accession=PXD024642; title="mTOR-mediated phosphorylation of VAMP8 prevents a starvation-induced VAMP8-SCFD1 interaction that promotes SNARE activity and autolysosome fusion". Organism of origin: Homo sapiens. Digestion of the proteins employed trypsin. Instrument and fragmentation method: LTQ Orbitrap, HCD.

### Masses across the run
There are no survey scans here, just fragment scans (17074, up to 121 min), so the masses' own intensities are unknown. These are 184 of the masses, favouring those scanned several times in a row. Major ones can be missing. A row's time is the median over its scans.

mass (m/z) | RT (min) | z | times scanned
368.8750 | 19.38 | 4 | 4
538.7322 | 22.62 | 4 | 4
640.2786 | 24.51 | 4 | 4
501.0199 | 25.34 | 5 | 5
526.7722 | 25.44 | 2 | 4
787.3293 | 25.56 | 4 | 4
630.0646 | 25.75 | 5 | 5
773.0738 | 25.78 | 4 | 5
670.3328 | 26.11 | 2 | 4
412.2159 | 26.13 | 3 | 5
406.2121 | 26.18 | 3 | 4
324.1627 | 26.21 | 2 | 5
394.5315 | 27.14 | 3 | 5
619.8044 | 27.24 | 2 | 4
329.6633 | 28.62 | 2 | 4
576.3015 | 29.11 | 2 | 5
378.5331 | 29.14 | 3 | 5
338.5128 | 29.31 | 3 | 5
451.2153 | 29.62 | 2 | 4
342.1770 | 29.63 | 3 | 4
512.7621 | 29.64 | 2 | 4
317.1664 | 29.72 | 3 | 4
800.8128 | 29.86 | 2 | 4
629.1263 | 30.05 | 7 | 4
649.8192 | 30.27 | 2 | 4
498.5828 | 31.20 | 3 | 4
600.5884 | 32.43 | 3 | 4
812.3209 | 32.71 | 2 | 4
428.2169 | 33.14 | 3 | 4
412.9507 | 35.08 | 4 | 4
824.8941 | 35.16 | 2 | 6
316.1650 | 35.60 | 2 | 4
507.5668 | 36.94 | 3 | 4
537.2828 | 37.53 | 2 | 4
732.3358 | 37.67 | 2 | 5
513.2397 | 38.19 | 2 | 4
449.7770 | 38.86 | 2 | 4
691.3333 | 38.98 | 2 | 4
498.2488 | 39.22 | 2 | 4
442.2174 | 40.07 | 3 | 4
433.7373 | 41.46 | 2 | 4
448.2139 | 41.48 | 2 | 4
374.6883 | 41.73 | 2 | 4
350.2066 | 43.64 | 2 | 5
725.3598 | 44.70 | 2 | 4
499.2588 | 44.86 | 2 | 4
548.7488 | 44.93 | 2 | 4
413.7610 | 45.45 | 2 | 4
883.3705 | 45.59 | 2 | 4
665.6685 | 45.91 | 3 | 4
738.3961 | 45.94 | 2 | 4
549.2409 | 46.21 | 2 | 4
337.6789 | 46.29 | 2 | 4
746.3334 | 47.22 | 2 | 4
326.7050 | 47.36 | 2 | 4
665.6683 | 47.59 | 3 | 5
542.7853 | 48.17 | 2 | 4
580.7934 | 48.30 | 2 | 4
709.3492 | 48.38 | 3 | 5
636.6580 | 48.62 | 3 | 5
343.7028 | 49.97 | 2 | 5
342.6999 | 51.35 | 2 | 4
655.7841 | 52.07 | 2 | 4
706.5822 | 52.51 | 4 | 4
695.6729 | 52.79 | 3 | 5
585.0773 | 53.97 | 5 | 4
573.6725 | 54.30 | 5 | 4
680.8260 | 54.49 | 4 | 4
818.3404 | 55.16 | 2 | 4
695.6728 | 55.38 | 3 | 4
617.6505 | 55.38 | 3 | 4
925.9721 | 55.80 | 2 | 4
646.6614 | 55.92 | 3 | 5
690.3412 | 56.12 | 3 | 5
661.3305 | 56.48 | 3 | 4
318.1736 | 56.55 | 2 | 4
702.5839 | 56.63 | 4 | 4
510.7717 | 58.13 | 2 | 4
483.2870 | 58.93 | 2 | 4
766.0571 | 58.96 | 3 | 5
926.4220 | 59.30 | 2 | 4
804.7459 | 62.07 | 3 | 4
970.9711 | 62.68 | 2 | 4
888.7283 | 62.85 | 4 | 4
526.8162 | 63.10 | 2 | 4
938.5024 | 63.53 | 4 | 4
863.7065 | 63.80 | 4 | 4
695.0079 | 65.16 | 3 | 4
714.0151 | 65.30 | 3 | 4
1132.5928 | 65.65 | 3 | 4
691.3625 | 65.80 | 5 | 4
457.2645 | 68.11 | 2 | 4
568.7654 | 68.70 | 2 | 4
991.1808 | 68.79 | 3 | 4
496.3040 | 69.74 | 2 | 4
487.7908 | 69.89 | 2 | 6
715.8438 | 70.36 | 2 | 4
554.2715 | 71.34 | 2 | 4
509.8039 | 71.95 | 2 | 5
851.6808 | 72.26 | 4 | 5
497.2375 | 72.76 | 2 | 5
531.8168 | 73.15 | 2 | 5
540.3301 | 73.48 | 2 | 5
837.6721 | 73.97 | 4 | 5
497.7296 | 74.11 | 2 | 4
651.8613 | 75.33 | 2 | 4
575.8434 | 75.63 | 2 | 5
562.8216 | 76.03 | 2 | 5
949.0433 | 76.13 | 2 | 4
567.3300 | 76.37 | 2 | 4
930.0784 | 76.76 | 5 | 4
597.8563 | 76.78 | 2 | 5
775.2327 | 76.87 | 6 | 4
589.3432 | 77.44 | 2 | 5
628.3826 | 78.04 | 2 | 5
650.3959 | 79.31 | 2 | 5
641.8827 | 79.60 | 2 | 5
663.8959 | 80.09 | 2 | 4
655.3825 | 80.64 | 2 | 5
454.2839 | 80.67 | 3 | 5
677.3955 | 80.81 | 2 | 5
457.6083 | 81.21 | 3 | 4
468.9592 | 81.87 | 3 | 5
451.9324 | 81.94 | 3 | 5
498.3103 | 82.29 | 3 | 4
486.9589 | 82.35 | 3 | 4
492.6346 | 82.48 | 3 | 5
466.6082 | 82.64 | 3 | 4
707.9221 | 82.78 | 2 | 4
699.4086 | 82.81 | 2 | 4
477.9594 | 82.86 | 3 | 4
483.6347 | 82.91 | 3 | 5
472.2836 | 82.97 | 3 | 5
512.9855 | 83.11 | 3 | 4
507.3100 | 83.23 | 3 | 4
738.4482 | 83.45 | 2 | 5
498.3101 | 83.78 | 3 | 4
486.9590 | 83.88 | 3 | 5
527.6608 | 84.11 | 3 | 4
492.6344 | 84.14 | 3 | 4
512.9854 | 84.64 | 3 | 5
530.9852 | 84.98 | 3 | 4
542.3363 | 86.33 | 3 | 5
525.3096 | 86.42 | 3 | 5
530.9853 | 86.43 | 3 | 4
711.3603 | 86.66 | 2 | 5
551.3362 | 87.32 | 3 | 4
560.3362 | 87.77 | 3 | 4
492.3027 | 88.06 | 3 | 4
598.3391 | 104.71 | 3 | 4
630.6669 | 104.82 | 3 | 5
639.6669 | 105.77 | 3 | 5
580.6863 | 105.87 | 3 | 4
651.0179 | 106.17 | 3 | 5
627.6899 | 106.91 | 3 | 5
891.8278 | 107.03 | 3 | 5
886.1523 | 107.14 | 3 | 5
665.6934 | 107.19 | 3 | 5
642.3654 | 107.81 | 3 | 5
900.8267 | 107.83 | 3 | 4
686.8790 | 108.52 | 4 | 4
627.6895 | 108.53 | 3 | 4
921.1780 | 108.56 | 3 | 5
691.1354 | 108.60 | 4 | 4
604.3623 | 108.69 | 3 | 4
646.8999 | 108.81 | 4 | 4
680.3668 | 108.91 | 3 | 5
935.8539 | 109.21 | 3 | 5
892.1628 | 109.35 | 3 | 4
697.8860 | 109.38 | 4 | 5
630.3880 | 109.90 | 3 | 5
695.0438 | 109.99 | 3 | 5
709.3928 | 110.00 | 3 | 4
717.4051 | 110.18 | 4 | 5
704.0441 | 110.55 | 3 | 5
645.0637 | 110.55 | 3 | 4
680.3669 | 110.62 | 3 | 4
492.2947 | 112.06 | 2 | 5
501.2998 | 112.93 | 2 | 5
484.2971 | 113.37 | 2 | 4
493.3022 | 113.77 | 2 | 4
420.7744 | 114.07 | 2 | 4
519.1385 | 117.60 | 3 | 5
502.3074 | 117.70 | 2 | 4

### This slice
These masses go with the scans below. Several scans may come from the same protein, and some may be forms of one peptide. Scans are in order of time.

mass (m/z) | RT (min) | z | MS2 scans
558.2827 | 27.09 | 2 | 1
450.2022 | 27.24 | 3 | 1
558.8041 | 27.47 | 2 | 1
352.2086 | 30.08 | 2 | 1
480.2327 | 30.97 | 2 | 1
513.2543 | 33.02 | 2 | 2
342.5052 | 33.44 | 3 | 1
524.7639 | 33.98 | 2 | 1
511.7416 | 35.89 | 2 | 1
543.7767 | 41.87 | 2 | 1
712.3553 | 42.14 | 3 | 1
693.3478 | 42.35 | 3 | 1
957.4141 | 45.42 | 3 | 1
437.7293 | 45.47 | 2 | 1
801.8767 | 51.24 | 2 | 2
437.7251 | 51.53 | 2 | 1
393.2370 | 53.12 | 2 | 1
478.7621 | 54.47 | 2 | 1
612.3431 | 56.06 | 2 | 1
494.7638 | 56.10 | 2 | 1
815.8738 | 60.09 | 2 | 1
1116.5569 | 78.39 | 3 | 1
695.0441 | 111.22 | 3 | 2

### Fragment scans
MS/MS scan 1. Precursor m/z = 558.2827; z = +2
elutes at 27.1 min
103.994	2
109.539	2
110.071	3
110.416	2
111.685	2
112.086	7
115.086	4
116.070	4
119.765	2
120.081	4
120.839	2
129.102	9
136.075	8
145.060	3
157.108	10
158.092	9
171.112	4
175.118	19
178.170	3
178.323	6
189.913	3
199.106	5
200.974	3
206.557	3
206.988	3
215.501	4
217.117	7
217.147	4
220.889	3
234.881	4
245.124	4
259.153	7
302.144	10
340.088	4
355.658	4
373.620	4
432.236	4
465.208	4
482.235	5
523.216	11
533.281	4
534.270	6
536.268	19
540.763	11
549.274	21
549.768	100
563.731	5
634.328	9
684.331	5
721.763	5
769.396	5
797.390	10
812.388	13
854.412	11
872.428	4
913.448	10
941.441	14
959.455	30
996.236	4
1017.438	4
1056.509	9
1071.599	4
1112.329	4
ID: RFQTTYGSR
Conf.: near certain
Runners-up: none in contention
From: Vesicle-associated membrane protein 7 (VAMP7, P51809)
Interpreted peaks: 549.768 = p-NH3++, 959.455 = y8, 549.274 = p-H2O++, 175.118 = y1, 941.441 = b8, 812.388 = y7, 854.412 = b7, 302.144 = y3-NH3, 797.390 = b6, 157.108 = y1-H2O, 913.448 = a8, 158.092 = y1-NH3, 634.328 = b5, 136.075 = imm Y, 112.086 = imm R-NH3, 769.396 = a6, 684.331 = y6, 482.235 = y4, 245.124 = y2-NH3, 533.281 = b4, 120.081 = imm F, 465.208 = y4-NH3, 432.236 = b3, 145.060 = int. GS

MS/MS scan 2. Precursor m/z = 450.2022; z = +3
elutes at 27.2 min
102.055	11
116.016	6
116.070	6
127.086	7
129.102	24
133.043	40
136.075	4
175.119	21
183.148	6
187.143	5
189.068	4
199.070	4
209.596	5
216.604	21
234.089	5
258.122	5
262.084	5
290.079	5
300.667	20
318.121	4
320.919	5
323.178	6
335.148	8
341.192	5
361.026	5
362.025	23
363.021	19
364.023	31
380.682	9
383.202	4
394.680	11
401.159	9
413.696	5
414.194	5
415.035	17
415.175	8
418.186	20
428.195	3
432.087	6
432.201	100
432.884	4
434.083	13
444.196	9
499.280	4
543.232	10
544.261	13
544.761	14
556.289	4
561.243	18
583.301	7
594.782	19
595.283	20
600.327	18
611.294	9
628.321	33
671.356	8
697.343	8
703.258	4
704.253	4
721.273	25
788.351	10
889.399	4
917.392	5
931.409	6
ID: C[Carbamidomethyl]TRPIC[Carbamidomethyl]EPC[Carbamidomethyl]R
Conf.: near certain
Runners-up: none in contention
From: Keratin-associated protein 2-1 (KRTAP2-1, Q9BYU5) (or a close relative)
Interpreted peaks: 432.201 = y3, 133.043 = a1, 628.321 = b5, 721.273 = y5, 216.604 = y3++, 175.119 = y1, 418.186 = b3, 595.283 = y9++ M+1, 594.782 = y9++, 561.243 = y4, 600.327 = a5, 544.761 = y8++ M+1, 544.261 = y8++, 102.055 = imm E, 394.680 = b6++, 788.351 = b6, 543.232 = y4-H2O, 401.159 = b3-NH3, 611.294 = b5-NH3, 444.196 = p-H2O+++, 335.148 = y2, 415.175 = y3-NH3, 931.409 = y7, 234.089 = a2, 262.084 = b2, 414.194 = y3-H2O, 290.079 = int. C[Carbamidomethyl]E, 209.596 = b3++, 258.122 = b4++, 917.392 = b7, 318.121 = y2-NH3, 889.399 = a7, 704.253 = y5-NH3, 703.258 = y5-H2O

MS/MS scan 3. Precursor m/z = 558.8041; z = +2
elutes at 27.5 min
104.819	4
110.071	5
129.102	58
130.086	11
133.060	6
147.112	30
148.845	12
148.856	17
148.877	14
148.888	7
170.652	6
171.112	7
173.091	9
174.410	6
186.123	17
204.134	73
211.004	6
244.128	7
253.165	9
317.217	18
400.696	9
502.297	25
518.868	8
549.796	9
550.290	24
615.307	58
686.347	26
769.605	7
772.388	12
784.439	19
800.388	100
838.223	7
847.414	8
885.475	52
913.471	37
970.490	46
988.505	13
ID: LRETDANLGK
Conf.: near certain
Runners-up: none in contention
From: Vesicle transport through interaction with t-SNAREs homolog 1A (VTI1A, Q96AJ9)
Interpreted peaks: 800.388 = b7, 204.134 = y2, 615.307 = b5, 129.102 = y1-H2O, 885.475 = a8, 970.490 = b9, 913.471 = b8, 147.112 = y1, 686.347 = b6, 502.297 = y5, 550.290 = p-NH3++, 317.217 = y3, 186.123 = y2-H2O, 772.388 = a7, 130.086 = y1-NH3, 549.796 = p-H2O++, 253.165 = b2-NH3, 400.696 = b7++, 847.414 = y8, 171.112 = int. LG

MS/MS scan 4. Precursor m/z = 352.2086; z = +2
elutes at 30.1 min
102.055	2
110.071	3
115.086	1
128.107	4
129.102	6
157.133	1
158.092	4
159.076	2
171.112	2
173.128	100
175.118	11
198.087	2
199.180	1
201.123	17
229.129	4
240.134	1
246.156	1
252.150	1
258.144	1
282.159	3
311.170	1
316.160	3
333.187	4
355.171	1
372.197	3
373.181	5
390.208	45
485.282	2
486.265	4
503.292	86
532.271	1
ID: SIIGSAR
Conf.: near certain
Runners-up: none in contention
From: Large ribosomal subunit protein uL11m (MRPL11, Q9Y3B7)
Interpreted peaks: 173.128 = a2, 503.292 = y5, 390.208 = y4, 201.123 = b2, 175.118 = y1, 373.181 = y4-NH3, 486.265 = y5-NH3, 158.092 = y1-NH3, 333.187 = y3, 229.129 = y2-NH3, 316.160 = y3-NH3, 372.197 = y4-H2O, 171.112 = int. IG, 485.282 = y5-H2O, 159.076 = int. SA, 252.150 = y5++, 258.144 = int. IGS, 240.134 = int. IGS-H2O, 246.156 = y2

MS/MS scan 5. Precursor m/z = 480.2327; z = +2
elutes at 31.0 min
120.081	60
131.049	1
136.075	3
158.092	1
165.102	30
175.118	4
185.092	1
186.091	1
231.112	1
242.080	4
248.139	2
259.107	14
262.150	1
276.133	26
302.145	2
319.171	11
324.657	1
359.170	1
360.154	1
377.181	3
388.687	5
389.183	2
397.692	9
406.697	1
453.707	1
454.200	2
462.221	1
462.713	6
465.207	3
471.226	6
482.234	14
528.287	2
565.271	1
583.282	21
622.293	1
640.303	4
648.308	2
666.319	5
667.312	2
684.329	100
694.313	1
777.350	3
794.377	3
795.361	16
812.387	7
Relative to scan 1, this peptide measures about 156.10 Da lighter. Recurring here: that scan's y1, y4, y6 and y7. Moved by the same mass: scan 1's b3 to 276.133 (b2 here), b4 to 377.181 (b3 here).
ID: FQTTYGSR
Conf.: near certain
Runners-up: none in contention
From: Vesicle-associated membrane protein 7 (VAMP7, P51809)
Interpreted peaks: 684.329 = y6, 120.081 = imm F, 276.133 = b2, 583.282 = y5, 795.361 = y7-NH3, 482.234 = y4, 259.107 = b2-NH3, 319.171 = y3, 397.692 = y7-H2O++, 812.387 = y7, 471.226 = p-H2O++, 666.319 = y6-H2O, 175.118 = y1, 794.377 = y7-H2O, 136.075 = imm Y, 465.207 = y4-NH3, 377.181 = b3, 302.145 = y3-NH3, 248.139 = a2, 158.092 = y1-NH3, 262.150 = y2, 406.697 = y7++, 360.154 = b3-NH3, 359.170 = b3-H2O, 565.271 = y5-H2O

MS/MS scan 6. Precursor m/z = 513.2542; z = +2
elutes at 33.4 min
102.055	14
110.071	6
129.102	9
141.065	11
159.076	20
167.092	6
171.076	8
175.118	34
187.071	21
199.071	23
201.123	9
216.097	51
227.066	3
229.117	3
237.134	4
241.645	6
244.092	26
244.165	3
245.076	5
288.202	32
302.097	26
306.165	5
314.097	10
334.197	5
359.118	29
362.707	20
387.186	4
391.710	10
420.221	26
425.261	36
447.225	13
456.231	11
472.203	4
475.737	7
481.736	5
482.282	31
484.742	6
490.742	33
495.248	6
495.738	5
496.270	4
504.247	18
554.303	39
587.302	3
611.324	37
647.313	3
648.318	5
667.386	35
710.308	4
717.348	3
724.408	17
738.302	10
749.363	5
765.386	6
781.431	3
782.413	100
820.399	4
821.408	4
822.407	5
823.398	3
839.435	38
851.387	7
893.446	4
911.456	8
ID: VEENEHLR
Conf.: very likely
Runners-up: none in contention
From: EF-hand and coiled-coil domain-containing protein 1 (EFCC1, Q9HA90)
Interpreted peaks: 554.303 = y4, 425.261 = y3, 175.118 = y1, 288.202 = y2, 504.247 = p-H2O++, 102.055 = imm E, 738.302 = b6, 201.123 = a2, 851.387 = b7, 110.071 = imm H, 710.308 = a6, 472.203 = b4, 823.398 = a7, 229.117 = b2

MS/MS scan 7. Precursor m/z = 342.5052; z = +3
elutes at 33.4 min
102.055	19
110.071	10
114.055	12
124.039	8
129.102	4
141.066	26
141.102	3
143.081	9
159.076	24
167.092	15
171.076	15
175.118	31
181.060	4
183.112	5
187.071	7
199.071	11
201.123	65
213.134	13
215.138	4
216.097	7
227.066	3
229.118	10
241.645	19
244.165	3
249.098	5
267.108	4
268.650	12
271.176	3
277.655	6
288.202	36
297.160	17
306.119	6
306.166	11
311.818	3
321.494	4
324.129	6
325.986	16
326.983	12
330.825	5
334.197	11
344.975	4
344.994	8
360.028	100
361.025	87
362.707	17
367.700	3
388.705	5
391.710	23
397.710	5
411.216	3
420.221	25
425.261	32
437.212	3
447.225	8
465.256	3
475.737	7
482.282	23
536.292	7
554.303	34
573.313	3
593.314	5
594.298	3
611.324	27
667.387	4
Same neutral mass as scan 6, in a different charge state and at about the same time. Shared peaks include that scan's b2, y1, y2, y3 and y4.
ID: VEENEHLR
Conf.: very likely
Runners-up: none in contention
From: EF-hand and coiled-coil domain-containing protein 1 (EFCC1, Q9HA90)
Interpreted peaks: 201.123 = a2, 288.202 = y2, 554.303 = y4, 425.261 = y3, 175.118 = y1, 102.055 = imm E, 213.134 = y3++, 268.650 = y4-H2O++, 110.071 = imm H, 229.118 = b2, 536.292 = y4-H2O, 277.655 = y4++, 271.176 = y2-NH3

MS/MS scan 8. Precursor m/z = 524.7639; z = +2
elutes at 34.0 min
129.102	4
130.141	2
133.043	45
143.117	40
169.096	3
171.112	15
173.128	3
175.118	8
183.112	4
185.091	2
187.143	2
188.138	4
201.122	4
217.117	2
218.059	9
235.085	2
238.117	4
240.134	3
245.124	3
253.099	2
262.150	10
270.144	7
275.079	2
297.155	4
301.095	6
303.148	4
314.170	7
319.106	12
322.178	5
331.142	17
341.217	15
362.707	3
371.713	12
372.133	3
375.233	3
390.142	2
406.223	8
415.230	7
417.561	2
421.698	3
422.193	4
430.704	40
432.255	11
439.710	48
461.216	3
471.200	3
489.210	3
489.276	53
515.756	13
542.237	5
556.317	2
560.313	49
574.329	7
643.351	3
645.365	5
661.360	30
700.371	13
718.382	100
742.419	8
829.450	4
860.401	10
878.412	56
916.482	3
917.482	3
ID: GLC[Carbamidomethyl]GTAGGISR
Conf.: near certain
Runners-up: none in contention
From: Keratin, type I cuticular Ha6 (KRT36, O76013) (or a close relative)
Interpreted peaks: 718.382 = y8, 878.412 = y9, 489.276 = y5, 560.313 = y6, 439.710 = y9++, 133.043 = imm C(cam), 143.117 = a2, 430.704 = y9-H2O++, 661.360 = y7, 331.142 = b3, 171.112 = b2, 515.756 = p-H2O++, 700.371 = y8-H2O, 319.106 = int. C[Carbamidomethyl]GT, 432.255 = y4, 860.401 = y9-H2O, 262.150 = y2, 218.059 = int. C[Carbamidomethyl]G, 175.118 = y1, 415.230 = y4-NH3, 301.095 = int. C[Carbamidomethyl]GT-H2O, 322.178 = y7-H2O++, 542.237 = b6-H2O, 183.112 = int. IS-H2O, 201.122 = int. IS, 303.148 = a3, 489.210 = b5, 173.128 = int. IS-CO, 375.233 = y3, 245.124 = y2-NH3, 461.216 = a5, 471.200 = b5-H2O, 643.351 = y7-H2O, 390.142 = int. C[Carbamidomethyl]GTA

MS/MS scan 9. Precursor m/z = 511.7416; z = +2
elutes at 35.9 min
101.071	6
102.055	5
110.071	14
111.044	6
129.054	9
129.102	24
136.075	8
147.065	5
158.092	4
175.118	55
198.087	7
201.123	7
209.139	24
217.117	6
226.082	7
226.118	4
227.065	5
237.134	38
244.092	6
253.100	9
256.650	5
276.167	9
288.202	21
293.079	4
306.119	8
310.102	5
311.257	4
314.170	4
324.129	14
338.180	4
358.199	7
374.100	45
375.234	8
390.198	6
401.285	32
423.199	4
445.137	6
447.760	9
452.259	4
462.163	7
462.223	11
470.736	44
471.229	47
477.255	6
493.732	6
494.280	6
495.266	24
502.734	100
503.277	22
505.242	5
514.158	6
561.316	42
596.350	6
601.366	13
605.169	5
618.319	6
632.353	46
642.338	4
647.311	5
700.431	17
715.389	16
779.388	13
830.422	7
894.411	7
ID: QDM[Oxidation]AC[Carbamidomethyl]LIR
Conf.: near certain
Runners-up: none in contention
From: Keratin, type II cuticular Hb6 (KRT86, O43790) (or a close relative)
Interpreted peaks: 502.734 = p-H2O++, 175.118 = y1, 632.353 = y5, 374.100 = b3-NH3, 561.316 = y4, 401.285 = y3, 288.202 = y2, 715.389 = y6-CH4SO, 779.388 = y6, 894.411 = y7, 830.422 = y7-CH4SO, 226.082 = b2-H2O, 358.199 = y6-CH4SO++, 462.163 = b4, 390.198 = y6++, 445.137 = b4-NH3, 244.092 = b2, 101.071 = a1, 605.169 = b5-NH3, 227.065 = b2-NH3, 158.092 = y1-NH3

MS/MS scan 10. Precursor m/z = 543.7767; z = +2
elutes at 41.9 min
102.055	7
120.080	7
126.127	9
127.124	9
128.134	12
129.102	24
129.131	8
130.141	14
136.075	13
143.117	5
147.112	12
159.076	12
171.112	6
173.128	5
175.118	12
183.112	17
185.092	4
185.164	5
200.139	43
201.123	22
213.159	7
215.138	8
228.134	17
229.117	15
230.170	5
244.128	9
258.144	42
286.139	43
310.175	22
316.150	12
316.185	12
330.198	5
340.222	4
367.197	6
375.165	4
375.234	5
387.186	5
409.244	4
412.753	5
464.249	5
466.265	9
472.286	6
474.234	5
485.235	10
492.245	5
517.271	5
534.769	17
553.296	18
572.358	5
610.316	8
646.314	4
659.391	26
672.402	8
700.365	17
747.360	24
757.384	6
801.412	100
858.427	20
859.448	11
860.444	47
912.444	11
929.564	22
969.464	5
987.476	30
ID: VE[Carbamidomethyl]TFSGVYK
Conf.: likely
Runners-up: none in contention
From: Small ribosomal subunit protein eS7 (RPS7, P62081), if the peptide is right
Interpreted peaks: 801.412 = y7, 286.139 = b2, 258.144 = a2, 987.476 = y8, 129.102 = y1-H2O, 310.175 = y2, 553.296 = y5, 700.365 = y6, 534.769 = p-H2O++, 136.075 = imm Y, 147.112 = y1, 485.235 = y8-H2O++, 466.265 = y4, 244.128 = int. SGV, 120.080 = imm F, 387.186 = b3, 969.464 = y8-H2O, 409.244 = y3

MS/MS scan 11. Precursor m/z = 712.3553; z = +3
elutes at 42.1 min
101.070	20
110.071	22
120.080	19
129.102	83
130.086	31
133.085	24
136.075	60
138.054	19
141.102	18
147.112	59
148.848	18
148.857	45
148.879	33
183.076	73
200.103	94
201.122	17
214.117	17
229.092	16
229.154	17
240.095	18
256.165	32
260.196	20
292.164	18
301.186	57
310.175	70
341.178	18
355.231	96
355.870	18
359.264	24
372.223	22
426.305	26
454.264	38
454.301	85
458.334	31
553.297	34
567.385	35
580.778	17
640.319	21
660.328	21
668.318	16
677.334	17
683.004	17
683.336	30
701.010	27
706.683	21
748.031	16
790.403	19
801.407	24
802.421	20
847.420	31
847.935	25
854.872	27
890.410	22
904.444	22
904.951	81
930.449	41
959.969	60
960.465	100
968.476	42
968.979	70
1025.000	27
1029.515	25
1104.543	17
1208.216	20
ID: AQQNNVE[Carbamidomethyl]HKVETFSGVYK
Conf.: long shot
Runners-up: AQQNNVEH[Carbamidomethyl]KVETFSGVYK [long shot]; AQQNNVEHK[Carbamidomethyl]VETFSGVYK [long shot]
The peaks do not settle the modification site.
From: Small ribosomal subunit protein eS7 (RPS7, P62081), if the peptide is right
Interpreted peaks, taking the likeliest candidate: 960.465 = y16-NH3++ M+1, 200.103 = b2, 129.102 = y1-H2O, 183.076 = b2-NH3, 310.175 = y2, 968.979 = y16++ M+1, 959.969 = y16-NH3++, 136.075 = imm Y, 147.112 = y1, 968.476 = y16++, 930.449 = y8, 553.297 = y5, 130.086 = y1-NH3, 847.420 = y14++, 683.336 = y6-NH3, 1029.515 = y9, 801.407 = y7, 110.071 = imm H, 904.444 = y15++, 706.683 = p-NH3+++, 101.070 = imm Q, 120.080 = imm F, 790.403 = y13++, 292.164 = y2-H2O

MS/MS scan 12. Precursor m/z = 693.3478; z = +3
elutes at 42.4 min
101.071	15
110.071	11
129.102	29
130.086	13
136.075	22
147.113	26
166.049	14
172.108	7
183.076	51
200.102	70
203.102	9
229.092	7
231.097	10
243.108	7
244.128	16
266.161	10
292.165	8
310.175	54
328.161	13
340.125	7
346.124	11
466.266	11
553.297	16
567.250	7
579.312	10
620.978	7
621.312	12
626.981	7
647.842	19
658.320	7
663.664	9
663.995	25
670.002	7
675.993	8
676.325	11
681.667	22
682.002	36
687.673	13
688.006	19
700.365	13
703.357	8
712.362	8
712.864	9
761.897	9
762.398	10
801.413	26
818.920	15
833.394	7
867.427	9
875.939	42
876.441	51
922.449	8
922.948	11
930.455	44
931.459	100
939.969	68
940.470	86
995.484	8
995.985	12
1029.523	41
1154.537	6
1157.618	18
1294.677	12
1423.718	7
ID: AQQNNVEHKVETFSGVYK
Conf.: near certain
Runners-up: none in contention
From: Small ribosomal subunit protein eS7 (RPS7, P62081)
Interpreted peaks: 931.459 = y16-NH3++, 940.470 = y16++ M+1, 200.102 = b2, 939.969 = y16++, 310.175 = y2, 183.076 = b2-NH3, 876.441 = y15++ M+1, 930.455 = y8, 875.939 = y15++, 1029.523 = y9, 129.102 = y1-H2O, 147.113 = y1, 801.413 = y7, 136.075 = imm Y, 688.006 = p-NH3+++ M+1, 647.842 = y11++, 1157.618 = y10, 244.128 = int. SGV, 553.297 = y5, 101.071 = imm Q, 818.920 = y14++, 687.673 = p-NH3+++, 130.086 = y1-NH3, 328.161 = b3, 700.365 = y6, 1294.677 = y11, 995.985 = y17-NH3++ M+1, 466.266 = y4, 110.071 = imm H, 579.312 = y10++, 266.161 = int. HK, 231.097 = int. ET, 762.398 = y13++ M+1, 712.864 = y12++ M+1, 867.427 = y15-NH3++, 203.102 = int. ET-CO, 761.897 = y13++, 995.484 = y17-NH3++, 703.357 = y12-H2O++, 712.362 = y12++, 292.165 = y2-H2O, 243.108 = int. QN, 172.108 = a2, 626.981 = y16+++, 1423.718 = y12, 229.092 = int. NN

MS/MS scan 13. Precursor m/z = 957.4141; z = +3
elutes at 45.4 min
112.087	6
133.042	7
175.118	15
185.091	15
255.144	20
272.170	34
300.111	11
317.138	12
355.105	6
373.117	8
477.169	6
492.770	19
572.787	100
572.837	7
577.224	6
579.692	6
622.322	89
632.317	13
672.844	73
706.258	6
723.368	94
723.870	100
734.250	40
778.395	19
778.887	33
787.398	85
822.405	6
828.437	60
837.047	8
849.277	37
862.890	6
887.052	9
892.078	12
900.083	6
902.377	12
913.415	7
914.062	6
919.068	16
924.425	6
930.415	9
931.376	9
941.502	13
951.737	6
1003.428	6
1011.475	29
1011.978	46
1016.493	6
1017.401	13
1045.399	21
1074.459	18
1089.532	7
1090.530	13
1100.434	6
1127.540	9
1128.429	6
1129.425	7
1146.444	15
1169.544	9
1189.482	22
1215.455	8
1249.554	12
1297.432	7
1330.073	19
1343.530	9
ID: DPC[Carbamidomethyl]C[Carbamidomethyl]C[Carbamidomethyl]RPVTC[Trioxidation]QTTVC[Carbamidomethyl]RPVTC[Carbamidomethyl]VPR
Conf.: very likely
Runners-up: none in contention
From: Keratin-associated protein 2-1 (KRTAP2-1, Q9BYU5) (or a close relative)
Interpreted peaks: 723.870 = y12++ M+1, 572.787 = y9++, 723.368 = y12++, 622.322 = y10++, 787.398 = y13++, 672.844 = y11++, 828.437 = y7, 1011.978 = y17++ M+1, 734.250 = int. PC[Carbamidomethyl]C[Carbamidomethyl]C[Carbamidomethyl]R, 849.277 = b6, 272.170 = y2, 778.887 = y13-NH3++, 1011.475 = y17++, 1045.399 = b8, 255.144 = y2-NH3, 492.770 = y8++, 778.395 = y13-H2O++, 919.068 = y22+++, 175.118 = y1, 185.091 = a2, 1146.444 = b9, 632.317 = y5, 1017.401 = a8, 1249.554 = y20++, 317.138 = int. C[Carbamidomethyl]R, 1169.544 = y19++, 1127.540 = y9-NH3, 373.117 = b3, 133.042 = imm C(cam), 913.415 = y15++, 1089.532 = y18++, 1129.425 = b9-NH3, 1297.432 = b10, 577.224 = int. PVTC[Trioxidation]Q, 112.087 = imm R-NH3, 862.890 = y14++, 951.737 = p-NH3+++, 1128.429 = b9-H2O, 477.169 = int. C[Carbamidomethyl]C[Carbamidomethyl]R, 355.105 = b3-H2O

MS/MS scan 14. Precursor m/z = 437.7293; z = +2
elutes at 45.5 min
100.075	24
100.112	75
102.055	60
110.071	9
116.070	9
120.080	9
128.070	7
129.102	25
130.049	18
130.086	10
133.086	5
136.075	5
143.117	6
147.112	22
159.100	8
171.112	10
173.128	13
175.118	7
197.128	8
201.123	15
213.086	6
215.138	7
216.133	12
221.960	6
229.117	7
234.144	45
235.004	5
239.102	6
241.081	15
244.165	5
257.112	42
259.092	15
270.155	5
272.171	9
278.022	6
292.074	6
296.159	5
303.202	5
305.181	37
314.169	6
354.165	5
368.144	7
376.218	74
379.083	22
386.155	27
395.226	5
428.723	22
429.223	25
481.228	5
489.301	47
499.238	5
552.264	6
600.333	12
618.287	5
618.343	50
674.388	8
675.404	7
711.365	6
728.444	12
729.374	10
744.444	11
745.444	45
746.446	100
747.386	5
ID: [Formyl]-VEEIAASK
Conf.: likely
Runners-up: none in contention
From: Large ribosomal subunit protein eL20 (RPL18A, Q02543), if the peptide is right
Interpreted peaks: 376.218 = y4, 102.055 = imm E, 618.343 = y6, 489.301 = y5, 234.144 = y2, 257.112 = b2, 305.181 = y3, 386.155 = b3, 129.102 = y1-H2O, 100.075 = a1, 147.112 = y1, 428.723 = p-H2O++, 259.092 = int. EE, 241.081 = int. EE-H2O, 600.333 = y6-H2O, 216.133 = y2-H2O, 729.374 = y7-H2O, 130.086 = y1-NH3, 368.144 = b3-H2O, 229.117 = a2, 128.070 = b1, 239.102 = b2-H2O, 552.264 = b5-H2O, 314.169 = int. EIA, 499.238 = b4, 481.228 = b4-H2O, 296.159 = int. EIA-H2O, 747.386 = y7

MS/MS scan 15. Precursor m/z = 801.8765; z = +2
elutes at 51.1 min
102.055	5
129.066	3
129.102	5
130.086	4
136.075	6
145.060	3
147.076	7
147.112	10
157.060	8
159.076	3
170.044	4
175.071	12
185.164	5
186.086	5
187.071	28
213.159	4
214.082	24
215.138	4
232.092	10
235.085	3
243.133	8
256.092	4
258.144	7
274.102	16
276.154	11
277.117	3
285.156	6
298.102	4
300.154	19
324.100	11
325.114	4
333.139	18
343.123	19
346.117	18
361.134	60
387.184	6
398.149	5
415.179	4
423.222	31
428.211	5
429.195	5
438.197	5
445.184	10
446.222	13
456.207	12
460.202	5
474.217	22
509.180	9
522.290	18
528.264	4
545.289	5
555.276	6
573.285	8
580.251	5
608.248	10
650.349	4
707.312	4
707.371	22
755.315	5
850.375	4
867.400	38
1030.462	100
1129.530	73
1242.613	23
ID: SSGEIVYC[Carbamidomethyl]GQVFEK
Conf.: near certain
Runners-up: none in contention
From: Large ribosomal subunit protein eL20 (RPL18A, Q02543)
Interpreted peaks: 1030.462 = y8, 1129.530 = y9, 361.134 = b4, 867.400 = y7, 423.222 = y3, 187.071 = int. GE, 214.082 = b3-H2O, 1242.613 = y10, 474.217 = b5, 707.371 = y6, 343.123 = b4-H2O, 300.154 = int. GEI, 522.290 = y4, 333.139 = a4, 346.117 = int. C[Carbamidomethyl]GQ, 274.102 = int. SGE, 446.222 = a5, 456.207 = b5-H2O, 175.071 = b2, 276.154 = y2, 324.100 = int. YC[Carbamidomethyl], 147.112 = y1, 232.092 = b3, 445.184 = int. C[Carbamidomethyl]GQV, 509.180 = int. YC[Carbamidomethyl]GQ, 243.133 = int. EI, 573.285 = b6, 157.060 = b2-H2O, 258.144 = y2-H2O, 147.076 = a2, 387.184 = int. SGEI, 136.075 = imm Y, 555.276 = b6-H2O, 285.156 = int. GQV, 186.086 = int. GQ, 545.289 = a6, 185.164 = int. IV-CO, 102.055 = imm E, 129.102 = y1-H2O, 130.086 = y1-NH3, 213.159 = int. IV, 215.138 = int. EI-CO, 650.349 = y5, 850.375 = y7-NH3, 256.092 = int. SGE-H2O, 159.076 = int. GE-CO, 277.117 = int. FE, 145.060 = int. SG

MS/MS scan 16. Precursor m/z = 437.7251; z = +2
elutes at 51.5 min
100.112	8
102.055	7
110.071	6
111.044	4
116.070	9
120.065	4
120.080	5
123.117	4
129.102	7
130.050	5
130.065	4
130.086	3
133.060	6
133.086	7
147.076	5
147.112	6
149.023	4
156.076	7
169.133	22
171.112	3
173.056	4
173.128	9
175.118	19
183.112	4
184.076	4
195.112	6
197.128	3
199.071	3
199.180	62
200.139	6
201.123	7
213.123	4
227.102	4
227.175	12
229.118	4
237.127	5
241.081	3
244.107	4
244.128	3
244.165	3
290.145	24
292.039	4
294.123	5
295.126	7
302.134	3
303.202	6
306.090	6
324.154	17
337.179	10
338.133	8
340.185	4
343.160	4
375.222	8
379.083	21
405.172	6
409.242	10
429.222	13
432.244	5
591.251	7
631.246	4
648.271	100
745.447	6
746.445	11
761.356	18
ID: LLGWDDR
Conf.: near certain
Runners-up: none in contention
From: Protein THEM6 (THEM6, Q8WUY1)
Interpreted peaks: 648.271 = y5, 199.180 = a2, 290.145 = y2, 175.118 = y1, 761.356 = y6, 227.175 = b2, 591.251 = y4, 405.172 = y3, 244.107 = int. GW, 631.246 = y5-NH3, 171.112 = int. LG

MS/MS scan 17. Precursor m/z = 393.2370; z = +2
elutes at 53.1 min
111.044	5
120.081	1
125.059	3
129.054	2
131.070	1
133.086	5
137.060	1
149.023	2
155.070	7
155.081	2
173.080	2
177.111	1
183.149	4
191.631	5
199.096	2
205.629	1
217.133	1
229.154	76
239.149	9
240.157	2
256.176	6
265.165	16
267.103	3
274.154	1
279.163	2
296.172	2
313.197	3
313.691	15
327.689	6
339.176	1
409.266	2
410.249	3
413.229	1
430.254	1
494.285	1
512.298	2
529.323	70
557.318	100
ID: unidentified

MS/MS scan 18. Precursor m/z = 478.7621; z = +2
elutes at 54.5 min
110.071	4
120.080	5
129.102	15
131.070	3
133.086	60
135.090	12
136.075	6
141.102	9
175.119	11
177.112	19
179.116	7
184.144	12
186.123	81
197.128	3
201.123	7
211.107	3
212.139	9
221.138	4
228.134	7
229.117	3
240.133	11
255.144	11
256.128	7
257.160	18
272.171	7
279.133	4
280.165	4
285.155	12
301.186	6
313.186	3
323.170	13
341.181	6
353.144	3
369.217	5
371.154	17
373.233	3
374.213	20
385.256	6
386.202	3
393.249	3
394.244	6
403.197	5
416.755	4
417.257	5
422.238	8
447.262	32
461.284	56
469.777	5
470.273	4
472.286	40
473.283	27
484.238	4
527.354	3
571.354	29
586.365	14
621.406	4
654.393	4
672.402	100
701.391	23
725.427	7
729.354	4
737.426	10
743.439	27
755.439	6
ID: [Formyl]-NIDLVAQR
Conf.: very likely
Runners-up: none in contention
From: Vesicle-associated membrane protein 7 (VAMP7, P51809)
Interpreted peaks: 473.283 = y4, 701.391 = y6, 374.213 = y3, 371.154 = b3, 586.365 = y5, 175.119 = y1, 228.134 = a2, 256.128 = b2, 484.238 = b4, 353.144 = b3-H2O

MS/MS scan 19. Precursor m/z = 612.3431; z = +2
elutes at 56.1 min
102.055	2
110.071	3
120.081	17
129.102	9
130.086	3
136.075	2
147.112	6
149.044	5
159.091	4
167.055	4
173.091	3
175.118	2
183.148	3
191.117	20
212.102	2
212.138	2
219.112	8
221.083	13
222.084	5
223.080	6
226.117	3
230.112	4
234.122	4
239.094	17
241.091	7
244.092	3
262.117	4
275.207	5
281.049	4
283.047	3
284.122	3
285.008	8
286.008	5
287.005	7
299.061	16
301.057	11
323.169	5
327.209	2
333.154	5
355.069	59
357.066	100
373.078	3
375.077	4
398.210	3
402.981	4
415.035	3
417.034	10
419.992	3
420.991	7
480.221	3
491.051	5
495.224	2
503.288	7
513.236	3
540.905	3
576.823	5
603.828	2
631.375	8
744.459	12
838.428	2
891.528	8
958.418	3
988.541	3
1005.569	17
ID: AFNFLNEIKK
Conf.: near certain
Runners-up: none in contention
From: Vesicle-associated membrane protein 7 (VAMP7, P51809)
Interpreted peaks: 191.117 = a2, 120.081 = imm F, 1005.569 = y8, 744.459 = y6, 129.102 = y1-H2O, 891.528 = y7, 219.112 = b2, 631.375 = y5, 503.288 = y8++, 147.112 = y1, 333.154 = b3, 275.207 = y2, 576.823 = y9++, 988.541 = y8-NH3, 480.221 = b4, 130.086 = y1-NH3, 603.828 = p-NH3++, 102.055 = imm E

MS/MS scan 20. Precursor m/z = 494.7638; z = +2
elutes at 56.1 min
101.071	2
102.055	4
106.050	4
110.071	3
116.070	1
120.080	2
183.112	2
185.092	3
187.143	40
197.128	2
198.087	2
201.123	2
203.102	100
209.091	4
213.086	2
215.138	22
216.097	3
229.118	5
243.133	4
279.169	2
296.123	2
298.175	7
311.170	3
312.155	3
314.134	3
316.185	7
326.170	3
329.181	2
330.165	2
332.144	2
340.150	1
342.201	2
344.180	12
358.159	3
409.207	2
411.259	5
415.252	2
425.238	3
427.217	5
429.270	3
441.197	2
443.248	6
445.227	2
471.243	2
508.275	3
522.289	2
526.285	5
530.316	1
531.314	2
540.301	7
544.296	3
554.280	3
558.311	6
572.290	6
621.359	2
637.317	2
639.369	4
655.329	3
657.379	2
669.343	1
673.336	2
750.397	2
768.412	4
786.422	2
ID: TITLEVEPS
Conf.: near certain
Runners-up: none in contention
From: Ubiquitin-ribosomal protein eL40 fusion protein (UBA52, P62987) (or a close relative)
Interpreted peaks: 203.102 = y2, 187.143 = a2, 215.138 = b2, 344.180 = int. TLE, 316.185 = b3, 540.301 = b5-H2O, 298.175 = b3-H2O, 443.248 = int. TLEV, 558.311 = b5, 411.259 = b4-H2O, 229.118 = int. EV, 243.133 = int. LE, 639.369 = b6-H2O, 102.055 = imm E, 106.050 = y1, 768.412 = b7-H2O, 326.170 = int. VEP, 185.092 = y2-H2O, 655.329 = y6-H2O, 314.134 = y3-H2O, 358.159 = int. EVE, 429.270 = b4, 657.379 = b6, 342.201 = int. LEV, 201.123 = int. EV-CO, 197.128 = b2-H2O, 332.144 = y3, 786.422 = b7, 673.336 = y6, 471.243 = int. LEVE, 340.150 = int. EVE-H2O, 530.316 = a5

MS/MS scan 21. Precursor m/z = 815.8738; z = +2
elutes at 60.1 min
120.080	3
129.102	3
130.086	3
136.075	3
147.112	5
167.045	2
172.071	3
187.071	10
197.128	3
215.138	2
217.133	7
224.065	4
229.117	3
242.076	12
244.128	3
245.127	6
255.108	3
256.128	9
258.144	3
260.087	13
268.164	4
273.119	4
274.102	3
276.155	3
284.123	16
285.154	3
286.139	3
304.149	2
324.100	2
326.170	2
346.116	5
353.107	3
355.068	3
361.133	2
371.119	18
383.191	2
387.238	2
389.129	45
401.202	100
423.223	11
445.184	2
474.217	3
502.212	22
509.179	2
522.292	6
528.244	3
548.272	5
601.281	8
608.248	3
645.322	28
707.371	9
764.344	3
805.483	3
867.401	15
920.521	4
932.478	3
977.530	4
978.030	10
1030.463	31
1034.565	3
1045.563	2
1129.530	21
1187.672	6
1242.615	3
Relative to scan 15, the neutral mass is about 27.99 Da heavier. The peaks in common include scan 15's y2, y3, y4, y6, y7, y8, y9 and y10. Shifted by that mass: scan 15's b3 to 260.087, b4 to 389.129, b5 to 502.212, b6 to 601.281.
ID: [Formyl]-SSGEIVYC[Carbamidomethyl]GQVFEK
Conf.: very likely
Runners-up: none in contention
From: Large ribosomal subunit protein eL20 (RPL18A, Q02543)
Interpreted peaks: 389.129 = b4, 1030.463 = y8, 502.212 = b5, 1129.530 = y9, 371.119 = b4-H2O, 867.401 = y7, 260.087 = b3, 242.076 = b3-H2O, 423.223 = y3, 187.071 = int. GE, 707.371 = y6, 601.281 = b6, 522.292 = y4, 147.112 = y1, 346.116 = int. C[Carbamidomethyl]GQ, 1242.615 = y10, 276.155 = y2, 129.102 = y1-H2O, 274.102 = int. SGE, 258.144 = y2-H2O, 136.075 = imm Y, 285.154 = int. GQV, 474.217 = a5, 764.344 = b7, 120.080 = imm F, 130.086 = y1-NH3, 324.100 = int. YC[Carbamidomethyl], 361.133 = a4, 445.184 = int. C[Carbamidomethyl]GQV, 509.179 = int. YC[Carbamidomethyl]GQ

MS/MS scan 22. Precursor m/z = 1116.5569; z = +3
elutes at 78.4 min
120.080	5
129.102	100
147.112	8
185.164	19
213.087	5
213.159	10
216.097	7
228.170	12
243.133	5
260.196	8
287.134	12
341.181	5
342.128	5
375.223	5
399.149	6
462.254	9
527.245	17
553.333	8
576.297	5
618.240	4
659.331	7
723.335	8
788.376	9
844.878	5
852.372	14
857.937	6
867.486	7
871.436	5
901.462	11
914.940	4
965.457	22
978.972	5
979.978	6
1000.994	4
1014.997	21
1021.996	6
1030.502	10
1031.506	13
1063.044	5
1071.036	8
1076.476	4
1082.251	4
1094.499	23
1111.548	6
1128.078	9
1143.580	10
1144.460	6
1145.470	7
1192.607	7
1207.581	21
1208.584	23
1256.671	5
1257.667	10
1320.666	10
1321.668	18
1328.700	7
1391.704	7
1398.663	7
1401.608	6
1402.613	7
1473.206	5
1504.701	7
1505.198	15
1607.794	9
ID: IVKPN[Deamidated]GEKPDEFESGISQALLELEM[Oxidation]NSDLK
Conf.: near certain
Runners-up: none in contention
From: Small ribosomal subunit protein eS7 (RPS7, P62081)
Interpreted peaks: 129.102 = y1-H2O, 1094.499 = y9, 1208.584 = y10 M+1, 965.457 = y8, 1207.581 = y10, 185.164 = a2, 527.245 = int. PN[Deamidated]GEK, 852.372 = y7, 1031.506 = y9-CH4SO M+1, 287.134 = int. SQA, 901.462 = y8-CH4SO, 1320.666 = y11, 1143.580 = y10-CH4SO, 1030.502 = y9-CH4SO, 213.159 = b2, 462.254 = y4, 788.376 = y7-CH4SO, 723.335 = y6, 260.196 = y2, 553.333 = b5, 147.112 = y1, 1071.036 = b20++, 659.331 = y6-CH4SO, 1391.704 = y12, 867.486 = b8, 399.149 = int. PN[Deamidated]GE, 341.181 = int. KPN[Deamidated], 871.436 = b16++, 342.128 = int. PDE, 576.297 = y5, 375.223 = y3, 1256.671 = y11-CH4SO, 978.972 = b18++, 120.080 = imm F, 914.940 = b17++, 618.240 = int. PDEFE

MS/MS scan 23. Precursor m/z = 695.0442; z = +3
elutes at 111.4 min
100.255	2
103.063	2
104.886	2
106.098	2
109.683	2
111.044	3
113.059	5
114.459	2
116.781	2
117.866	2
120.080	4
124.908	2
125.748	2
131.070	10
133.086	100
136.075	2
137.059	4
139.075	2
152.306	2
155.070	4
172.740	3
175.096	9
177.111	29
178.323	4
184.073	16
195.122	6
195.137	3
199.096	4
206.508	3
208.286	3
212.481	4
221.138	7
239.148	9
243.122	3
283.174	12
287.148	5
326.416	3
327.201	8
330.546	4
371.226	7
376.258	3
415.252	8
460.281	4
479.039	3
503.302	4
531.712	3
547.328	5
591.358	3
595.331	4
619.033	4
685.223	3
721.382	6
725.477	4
ID: unidentified

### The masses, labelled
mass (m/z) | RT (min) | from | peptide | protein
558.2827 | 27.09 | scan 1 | RFQTTYGSR | VAMP7
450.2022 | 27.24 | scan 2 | C[Carbamidomethyl]TRPIC[Carbamidomethyl]EPC[Carbamidomethyl]R | KRTAP2-1 (or a close relative)
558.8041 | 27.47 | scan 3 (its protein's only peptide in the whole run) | LRETDANLGK | VTI1A (rests on one peptide)
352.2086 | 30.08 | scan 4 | SIIGSAR | MRPL11
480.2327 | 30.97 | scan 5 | FQTTYGSR | VAMP7
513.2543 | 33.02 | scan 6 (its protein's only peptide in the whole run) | VEENEHLR | EFCC1 (rests on one peptide)
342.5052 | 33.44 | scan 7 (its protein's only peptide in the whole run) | VEENEHLR | EFCC1 (rests on one peptide)
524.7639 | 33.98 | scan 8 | GLC[Carbamidomethyl]GTAGGISR | KRT36 (or a close relative)
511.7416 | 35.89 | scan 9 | QDM[Oxidation]AC[Carbamidomethyl]LIR | KRT86 (or a close relative)
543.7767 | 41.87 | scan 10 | VE[Carbamidomethyl]TFSGVYK (uncertain) | RPS7, if the peptide is right
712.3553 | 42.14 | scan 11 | AQQNNVE[Carbamidomethyl]HKVETFSGVYK (only a guess) | RPS7, if the peptide is right
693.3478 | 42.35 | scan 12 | AQQNNVEHKVETFSGVYK | RPS7
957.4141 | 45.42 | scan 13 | DPC[Carbamidomethyl]C[Carbamidomethyl]C[Carbamidomethyl]RPVTC[Trioxidation]QTTVC[Carbamidomethyl]RPVTC[Carbamidomethyl]VPR | KRTAP2-1 (or a close relative)
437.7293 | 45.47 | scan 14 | [Formyl]-VEEIAASK (uncertain) | RPL18A, if the peptide is right
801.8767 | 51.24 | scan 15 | SSGEIVYC[Carbamidomethyl]GQVFEK | RPL18A
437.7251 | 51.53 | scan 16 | LLGWDDR | THEM6
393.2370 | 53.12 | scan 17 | unlabelled | -
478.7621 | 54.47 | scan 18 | [Formyl]-NIDLVAQR | VAMP7
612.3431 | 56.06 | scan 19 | AFNFLNEIKK | VAMP7
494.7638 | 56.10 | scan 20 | TITLEVEPS | UBA52 (or a close relative)
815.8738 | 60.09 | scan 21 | [Formyl]-SSGEIVYC[Carbamidomethyl]GQVFEK | RPL18A
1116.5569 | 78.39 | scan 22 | IVKPN[Deamidated]GEKPDEFESGISQALLELEM[Oxidation]NSDLK | RPS7
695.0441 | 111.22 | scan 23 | unlabelled | -

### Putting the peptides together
- Scans 1, 5, 18 and 19: 4 peptides of Vesicle-associated membrane protein 7 (VAMP7, P51809). These scans cover residues 75-93 and 143-150 of its 220 residues.
- Scans 2 and 13: 2 peptides of Keratin-associated protein 2-1 (KRTAP2-1, Q9BYU5). These scans cover residues 27-59 of its 128 residues. Each could also come from a close relative.
- Scans 12 and 22: 2 peptides of Small ribosomal subunit protein eS7 (RPS7, P62081). These scans cover residues 8-37 and 161-178 of its 194 residues. Scans 10 and 11 may belong here too.